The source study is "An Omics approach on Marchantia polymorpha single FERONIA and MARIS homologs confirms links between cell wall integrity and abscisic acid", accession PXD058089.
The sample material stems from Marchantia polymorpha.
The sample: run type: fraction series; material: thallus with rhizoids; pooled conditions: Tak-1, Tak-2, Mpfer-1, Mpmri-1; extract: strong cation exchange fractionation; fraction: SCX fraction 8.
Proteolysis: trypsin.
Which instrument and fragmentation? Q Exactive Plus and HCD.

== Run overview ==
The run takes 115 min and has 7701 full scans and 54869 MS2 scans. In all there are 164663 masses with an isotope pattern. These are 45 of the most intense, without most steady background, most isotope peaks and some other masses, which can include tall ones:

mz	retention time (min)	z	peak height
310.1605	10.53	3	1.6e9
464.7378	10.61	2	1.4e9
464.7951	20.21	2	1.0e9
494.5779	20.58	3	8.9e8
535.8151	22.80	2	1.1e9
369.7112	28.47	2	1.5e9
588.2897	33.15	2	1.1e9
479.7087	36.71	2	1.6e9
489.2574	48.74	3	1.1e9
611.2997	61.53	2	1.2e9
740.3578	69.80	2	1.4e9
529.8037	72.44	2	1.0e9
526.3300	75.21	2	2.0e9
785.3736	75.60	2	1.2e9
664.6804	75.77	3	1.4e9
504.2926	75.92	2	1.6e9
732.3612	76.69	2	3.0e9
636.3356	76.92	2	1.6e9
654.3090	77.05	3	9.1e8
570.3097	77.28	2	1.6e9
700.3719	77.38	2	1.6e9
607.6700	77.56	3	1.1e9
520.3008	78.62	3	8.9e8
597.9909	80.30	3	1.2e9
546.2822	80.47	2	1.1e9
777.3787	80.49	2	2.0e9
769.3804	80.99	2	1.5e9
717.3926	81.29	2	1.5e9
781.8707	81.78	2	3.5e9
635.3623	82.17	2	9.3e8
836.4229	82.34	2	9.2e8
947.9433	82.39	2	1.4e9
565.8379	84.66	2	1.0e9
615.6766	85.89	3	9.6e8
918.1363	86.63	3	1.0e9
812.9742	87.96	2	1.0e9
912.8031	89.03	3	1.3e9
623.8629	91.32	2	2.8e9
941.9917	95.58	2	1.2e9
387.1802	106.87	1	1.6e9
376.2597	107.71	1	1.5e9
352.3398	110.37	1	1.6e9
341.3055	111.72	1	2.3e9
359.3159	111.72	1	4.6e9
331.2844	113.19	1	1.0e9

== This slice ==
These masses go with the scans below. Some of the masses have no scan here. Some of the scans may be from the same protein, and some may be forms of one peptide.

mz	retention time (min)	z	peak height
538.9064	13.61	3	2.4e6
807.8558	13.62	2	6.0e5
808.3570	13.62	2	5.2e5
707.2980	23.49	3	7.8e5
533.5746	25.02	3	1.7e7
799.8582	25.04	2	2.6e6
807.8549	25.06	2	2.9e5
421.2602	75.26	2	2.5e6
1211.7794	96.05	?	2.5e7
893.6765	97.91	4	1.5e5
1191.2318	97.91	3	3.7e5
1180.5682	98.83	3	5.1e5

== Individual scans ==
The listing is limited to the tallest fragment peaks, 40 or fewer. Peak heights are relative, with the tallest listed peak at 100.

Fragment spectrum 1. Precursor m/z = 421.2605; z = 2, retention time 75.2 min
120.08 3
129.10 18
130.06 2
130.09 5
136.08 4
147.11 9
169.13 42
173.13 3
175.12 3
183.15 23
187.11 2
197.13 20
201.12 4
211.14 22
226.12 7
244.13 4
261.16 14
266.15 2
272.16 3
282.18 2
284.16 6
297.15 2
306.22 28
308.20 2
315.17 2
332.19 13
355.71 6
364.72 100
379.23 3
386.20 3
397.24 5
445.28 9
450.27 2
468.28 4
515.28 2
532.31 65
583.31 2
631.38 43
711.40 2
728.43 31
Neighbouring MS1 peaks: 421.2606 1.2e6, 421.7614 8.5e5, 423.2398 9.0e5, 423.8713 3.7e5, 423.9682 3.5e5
Annotation:
m/z 147.11: y1 +K
m/z 332.19: y3 +QG
m/z 445.28: y4 +I
m/z 532.31: y5 +S
m/z 631.38: y6 +V
m/z 728.43: y7 +P
m/z 364.72: y7++
m/z 211.14: b2 +IP
m/z 397.24: b4 +VS
m/z 129.10: y1-H2O
m/z 130.09: y1-NH3
m/z 187.11: y2-NH3
m/z 315.17: y3-NH3
m/z 515.28: y5-NH3
m/z 711.40: y7-NH3
m/z 355.71: y7-H2O++
m/z 379.23: b4-H2O
m/z 183.15: a2
m/z 169.13: internal PV-CO
m/z 173.13: internal SI-CO
m/z 197.13: internal PV
m/z 201.12: internal SI
m/z 266.15: internal PVS-H2O
m/z 284.16: internal PVS
m/z 386.20: internal SIQG
Ranked matches:
* IPVSIQGK | weak
* IPVISQGK | very weak
The order of two neighbouring residues is in doubt.

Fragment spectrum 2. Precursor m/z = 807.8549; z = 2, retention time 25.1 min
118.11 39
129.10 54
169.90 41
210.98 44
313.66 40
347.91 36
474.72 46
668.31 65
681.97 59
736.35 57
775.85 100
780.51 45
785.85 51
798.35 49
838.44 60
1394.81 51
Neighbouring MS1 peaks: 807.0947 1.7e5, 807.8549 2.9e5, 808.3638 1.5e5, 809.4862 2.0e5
Annotation:
m/z 668.31: y7
m/z 838.44: y9 +GL
m/z 775.85: prec-CH4SO++
Ranked matches:
* GAGGGSDM[Oxidation]QGLGGHQGGR | weak

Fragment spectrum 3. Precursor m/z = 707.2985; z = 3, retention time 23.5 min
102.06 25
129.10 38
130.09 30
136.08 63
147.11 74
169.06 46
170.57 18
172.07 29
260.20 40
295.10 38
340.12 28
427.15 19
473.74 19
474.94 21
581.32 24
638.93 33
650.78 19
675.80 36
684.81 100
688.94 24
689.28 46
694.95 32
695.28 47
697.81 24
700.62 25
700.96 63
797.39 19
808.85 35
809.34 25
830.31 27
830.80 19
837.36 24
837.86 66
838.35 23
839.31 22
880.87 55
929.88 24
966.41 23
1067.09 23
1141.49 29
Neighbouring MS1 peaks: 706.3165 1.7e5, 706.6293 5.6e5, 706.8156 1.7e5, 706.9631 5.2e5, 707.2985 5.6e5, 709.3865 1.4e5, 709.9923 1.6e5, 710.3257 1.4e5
Annotation:
m/z 147.11: y1 +K
m/z 260.20: y2 +L
m/z 581.32: y5 +ASY
m/z 797.39: y7 +SE
m/z 1141.49: y11
m/z 808.85: y16++
m/z 837.36: y17++ +G
m/z 880.87: y18++ +S
m/z 966.41: y20++ +GN
m/z 129.10: y1-H2O
m/z 130.09: y1-NH3
m/z 169.06: b2-H2O
m/z 340.12: b4-H2O
m/z 427.15: b5-H2O
m/z 839.31: b19-H2O++
m/z 102.06: a1
m/z 700.62: prec-H2O+++
m/z 700.96: prec-NH3+++
m/z 172.07: internal GN
m/z 136.08: Y immonium
m/z 837.86: y17++ 13C
Ranked matches:
* EGGNSGSGHGHGGDDSEASYLK isolated at M+2 | strong

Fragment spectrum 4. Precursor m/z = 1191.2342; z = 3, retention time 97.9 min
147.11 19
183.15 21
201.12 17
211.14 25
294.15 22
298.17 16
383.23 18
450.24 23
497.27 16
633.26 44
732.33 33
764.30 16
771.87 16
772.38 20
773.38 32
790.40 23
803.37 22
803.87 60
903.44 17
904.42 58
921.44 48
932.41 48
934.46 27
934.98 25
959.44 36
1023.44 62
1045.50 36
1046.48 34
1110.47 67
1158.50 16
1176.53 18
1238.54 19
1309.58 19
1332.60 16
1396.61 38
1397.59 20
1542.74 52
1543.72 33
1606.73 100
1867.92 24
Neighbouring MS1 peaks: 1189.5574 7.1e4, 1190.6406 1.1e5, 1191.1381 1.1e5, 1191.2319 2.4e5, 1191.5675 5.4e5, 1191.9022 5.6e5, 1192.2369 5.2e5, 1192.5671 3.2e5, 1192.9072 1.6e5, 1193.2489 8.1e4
Annotation:
m/z 147.11: y1 +K
m/z 294.15: y2 +M[Oxidation]
m/z 450.24: y4 +GV
m/z 1023.44: y9
m/z 1110.47: y10 +S
m/z 1238.54: y11 +Q
m/z 1309.58: y12 +A
m/z 1396.61: y13 +S
m/z 1606.73: y15 +PI
m/z 803.87: y15++
m/z 201.12: b2 +VT
m/z 790.40: b8
m/z 921.44: b9 +M
m/z 959.44: y9-CH4SO
m/z 1046.48: y10-CH4SO
m/z 1332.60: y13-CH4SO
m/z 1542.74: y15-CH4SO
m/z 771.87: y15-CH4SO++
m/z 773.38: b8-NH3
m/z 903.44: b9-H2O
m/z 904.42: b9-NH3
m/z 183.15: internal LP-CO
m/z 211.14: internal LP
m/z 298.17: internal PIS
m/z 497.27: internal PISAQ
m/z 633.26: internal PSWFD
Ranked matches:
* VTANYGALMPSWFDVAELPISAQSPEM[Oxidation]EAGVM[Oxidation]K | strong

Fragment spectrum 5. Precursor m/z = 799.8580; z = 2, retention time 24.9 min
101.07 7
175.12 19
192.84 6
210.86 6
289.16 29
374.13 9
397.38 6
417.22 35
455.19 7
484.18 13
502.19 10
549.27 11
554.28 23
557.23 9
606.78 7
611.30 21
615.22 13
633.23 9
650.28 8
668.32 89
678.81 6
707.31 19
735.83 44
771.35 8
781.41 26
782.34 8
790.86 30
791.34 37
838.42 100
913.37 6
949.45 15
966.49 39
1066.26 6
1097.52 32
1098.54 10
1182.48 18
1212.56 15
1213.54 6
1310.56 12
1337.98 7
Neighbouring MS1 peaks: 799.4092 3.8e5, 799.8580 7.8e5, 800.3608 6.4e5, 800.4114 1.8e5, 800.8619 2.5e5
Annotation:
m/z 175.12: y1 +R
m/z 289.16: y3 +GG
m/z 417.22: y4 +Q
m/z 554.28: y5 +H
m/z 611.30: y6 +G
m/z 668.32: y7 +G
m/z 781.41: y8 +L
m/z 838.42: y9 +G
m/z 966.49: y10 +Q
m/z 1097.52: y11 +M
m/z 549.27: y11++
m/z 1212.56: y12 +D
m/z 606.78: y12++
m/z 678.81: y14++ +GS
m/z 707.31: y15++ +G
m/z 735.83: y16++ +G
m/z 771.35: y17++ +A
m/z 502.19: b7
m/z 633.23: b8 +M
m/z 1182.48: b14
m/z 1310.56: b15 +Q
m/z 949.45: y10-NH3
m/z 484.18: b7-H2O
m/z 615.22: b8-H2O
m/z 913.37: b11-H2O
m/z 101.07: a2
m/z 790.86: prec-H2O++
m/z 791.34: prec-NH3++
Ranked matches:
* GAGGGSDMQGLGGHQGGR | very strong

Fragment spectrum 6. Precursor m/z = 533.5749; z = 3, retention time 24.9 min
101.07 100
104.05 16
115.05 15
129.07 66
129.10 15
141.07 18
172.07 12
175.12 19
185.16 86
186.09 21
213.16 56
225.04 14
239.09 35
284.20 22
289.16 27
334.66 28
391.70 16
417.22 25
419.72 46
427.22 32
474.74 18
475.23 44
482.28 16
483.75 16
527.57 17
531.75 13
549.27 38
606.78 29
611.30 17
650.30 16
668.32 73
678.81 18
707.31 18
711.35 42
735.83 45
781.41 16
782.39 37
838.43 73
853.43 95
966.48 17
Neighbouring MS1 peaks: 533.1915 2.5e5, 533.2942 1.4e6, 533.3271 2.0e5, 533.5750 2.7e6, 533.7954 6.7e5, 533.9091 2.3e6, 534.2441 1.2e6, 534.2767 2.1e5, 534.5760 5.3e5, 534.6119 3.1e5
Same neutral mass as scan 5, at another charge and at about the same time. Recurring here: that scan's y8, y9, y10, y11++, y12++, y14++, y15++ and y16++.
Annotation:
m/z 175.12: y1 +R
m/z 289.16: y3 +GG
m/z 417.22: y4 +Q
m/z 611.30: y6 +GH
m/z 668.32: y7 +G
m/z 334.66: y7++
m/z 781.41: y8 +L
m/z 838.43: y9 +G
m/z 419.72: y9++
m/z 966.48: y10 +Q
m/z 483.75: y10++
m/z 549.27: y11++ +M
m/z 606.78: y12++ +D
m/z 650.30: y13++ +S
m/z 678.81: y14++ +G
m/z 707.31: y15++ +G
m/z 735.83: y16++ +G
m/z 129.07: b2 +GA
m/z 186.09: b3 +G
m/z 475.23: y10-NH3++
m/z 101.07: a2
m/z 527.57: prec-H2O+++
m/z 115.05: internal GG
m/z 172.07: internal GGG
m/z 104.05: M immonium
Ranked matches:
* GAGGGSDMQGLGGHQGGR | very strong
Probable second peptide in the scan: LVAAGGDGHLR/2 at m/z 533.29, with b2 213.16, b3 284.20, y4 482.28, y7 711.35, y8 782.39, y9 853.43

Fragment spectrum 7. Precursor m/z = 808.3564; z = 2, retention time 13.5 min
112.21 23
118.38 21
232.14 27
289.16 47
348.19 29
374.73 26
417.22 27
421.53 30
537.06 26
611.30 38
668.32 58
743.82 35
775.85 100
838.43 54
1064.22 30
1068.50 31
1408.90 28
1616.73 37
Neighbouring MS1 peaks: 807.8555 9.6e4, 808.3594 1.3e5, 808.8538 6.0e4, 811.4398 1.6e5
Annotation:
m/z 232.14: y2 +GR
m/z 289.16: y3 +G
m/z 417.22: y4 +Q
m/z 611.30: y6 +GH
m/z 668.32: y7 +G
m/z 838.43: y9 +GL
m/z 743.82: y16++
m/z 775.85: prec-CH4SO++
Ranked matches:
* GAGGGSDM[Oxidation]QGLGGHQGGR isolated at M+1 | strong

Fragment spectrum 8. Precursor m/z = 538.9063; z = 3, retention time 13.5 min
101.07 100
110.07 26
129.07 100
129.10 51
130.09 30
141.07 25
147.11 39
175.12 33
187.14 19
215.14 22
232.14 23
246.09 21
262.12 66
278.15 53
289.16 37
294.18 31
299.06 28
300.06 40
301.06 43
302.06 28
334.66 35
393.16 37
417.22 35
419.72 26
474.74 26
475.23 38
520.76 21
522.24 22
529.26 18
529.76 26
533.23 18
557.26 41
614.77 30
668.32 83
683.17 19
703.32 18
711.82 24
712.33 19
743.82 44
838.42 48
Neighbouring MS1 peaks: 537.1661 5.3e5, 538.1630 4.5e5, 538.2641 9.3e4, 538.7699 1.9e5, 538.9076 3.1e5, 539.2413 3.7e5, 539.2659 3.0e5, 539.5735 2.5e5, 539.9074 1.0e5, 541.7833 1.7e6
Relative to scan 6, this peptide measures about 15.99 Da heavier. The peaks in common include that scan's b2, y1, y3, y4, y7, y7++, y9 and y9++. Moved by the same mass, divided by the ion's charge: that scan's y11++ to 557.26, y12++ to 614.77, y16++ to 743.82.
Annotation:
m/z 175.12: y1 +R
m/z 232.14: y2 +G
m/z 289.16: y3 +G
m/z 417.22: y4 +Q
m/z 668.32: y7 +GGH
m/z 334.66: y7++
m/z 838.42: y9 +GL
m/z 419.72: y9++
m/z 557.26: y11++ +M[Oxidation]Q
m/z 614.77: y12++ +D
m/z 743.82: y16++
m/z 129.07: b2 +GA
m/z 475.23: y10-NH3++
m/z 711.82: y16-CH4SO++
m/z 101.07: a2
m/z 533.23: prec-NH3+++
m/z 110.07: H immonium
Ranked matches:
* GAGGGSDM[Oxidation]QGLGGHQGGR | very strong

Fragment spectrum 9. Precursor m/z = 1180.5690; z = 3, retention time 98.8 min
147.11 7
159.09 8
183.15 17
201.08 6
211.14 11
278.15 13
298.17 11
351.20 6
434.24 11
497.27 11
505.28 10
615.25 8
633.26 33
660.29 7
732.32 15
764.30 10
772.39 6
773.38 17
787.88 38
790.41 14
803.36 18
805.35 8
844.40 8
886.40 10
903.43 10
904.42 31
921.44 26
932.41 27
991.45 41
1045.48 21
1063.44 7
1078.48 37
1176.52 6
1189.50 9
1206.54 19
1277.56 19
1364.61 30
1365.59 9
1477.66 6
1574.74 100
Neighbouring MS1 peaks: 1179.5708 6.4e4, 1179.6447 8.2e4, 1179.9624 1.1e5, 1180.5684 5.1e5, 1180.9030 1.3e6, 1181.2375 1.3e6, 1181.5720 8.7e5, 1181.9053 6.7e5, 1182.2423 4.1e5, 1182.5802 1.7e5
Compared with scan 4, the neutral mass is about 32.00 Da lighter. Recurring here: that scan's b8, b9 and y1. Shifted by that mass: that scan's y9 to 991.45, y10 to 1078.48, y11 to 1206.54, y12 to 1277.56, y13 to 1364.61.
Annotation:
m/z 147.11: y1 +K
m/z 278.15: y2 +M
m/z 434.24: y4 +GV
m/z 505.28: y5 +A
m/z 991.45: y9
m/z 1078.48: y10 +S
m/z 1206.54: y11 +Q
m/z 1277.56: y12 +A
m/z 1364.61: y13 +S
m/z 1574.74: y15 +PI
m/z 787.88: y15++
m/z 790.41: b8
m/z 921.44: b9 +M
m/z 1189.50: y11-NH3
m/z 660.29: b7-NH3
m/z 772.39: b8-H2O
m/z 773.38: b8-NH3
m/z 903.43: b9-H2O
m/z 904.42: b9-NH3
m/z 183.15: internal LP-CO
m/z 201.08: internal AE
m/z 211.14: internal LP
m/z 298.17: internal PIS
m/z 633.26: internal PSWFD
m/z 732.32: internal PSWFDV
m/z 159.09: W immonium
Ranked matches:
* VTANYGALMPSWFDVAELPISAQSPEMEAGVMK | strong

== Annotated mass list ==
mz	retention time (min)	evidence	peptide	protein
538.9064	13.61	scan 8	GAGGGSDM[Oxidation]QGLGGHQGGR	SS18 N-terminal domain-containing protein (A0A176W0V8)
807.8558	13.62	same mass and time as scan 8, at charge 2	GAGGGSDM[Oxidation]QGLGGHQGGR	SS18 N-terminal domain-containing protein (A0A176W0V8)
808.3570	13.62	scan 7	GAGGGSDM[Oxidation]QGLGGHQGGR isolated at M+1	SS18 N-terminal domain-containing protein (A0A176W0V8)
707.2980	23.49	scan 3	EGGNSGSGHGHGGDDSEASYLK isolated at M+2	SS18 N-terminal domain-containing protein (A0A176W0V8)
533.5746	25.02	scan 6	GAGGGSDMQGLGGHQGGR	SS18 N-terminal domain-containing protein (A0A176W0V8)
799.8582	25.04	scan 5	GAGGGSDMQGLGGHQGGR	SS18 N-terminal domain-containing protein (A0A176W0V8)
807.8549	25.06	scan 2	GAGGGSDM[Oxidation]QGLGGHQGGR (uncertain)	SS18 N-terminal domain-containing protein (A0A176W0V8), if the peptide is right
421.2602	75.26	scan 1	IPVSIQGK (only a guess)	-
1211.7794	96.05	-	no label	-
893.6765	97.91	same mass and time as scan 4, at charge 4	VTANYGALMPSWFDVAELPISAQSPEM[Oxidation]EAGVM[Oxidation]K	Phospholipase/carboxylesterase/thioesterase domain-containing protein (A0A176W5J8)
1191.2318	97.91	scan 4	VTANYGALMPSWFDVAELPISAQSPEM[Oxidation]EAGVM[Oxidation]K	Phospholipase/carboxylesterase/thioesterase domain-containing protein (A0A176W5J8)
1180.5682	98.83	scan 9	VTANYGALMPSWFDVAELPISAQSPEMEAGVMK	Phospholipase/carboxylesterase/thioesterase domain-containing protein (A0A176W5J8)

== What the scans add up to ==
- Scans 3, 5, 6, 7 and 8: 2 peptides of SS18 N-terminal domain-containing protein (AXG93_4118s1100, A0A176W0V8). These scans cover residues 189-228 of its 235 residues. Scan 2 may belong here too.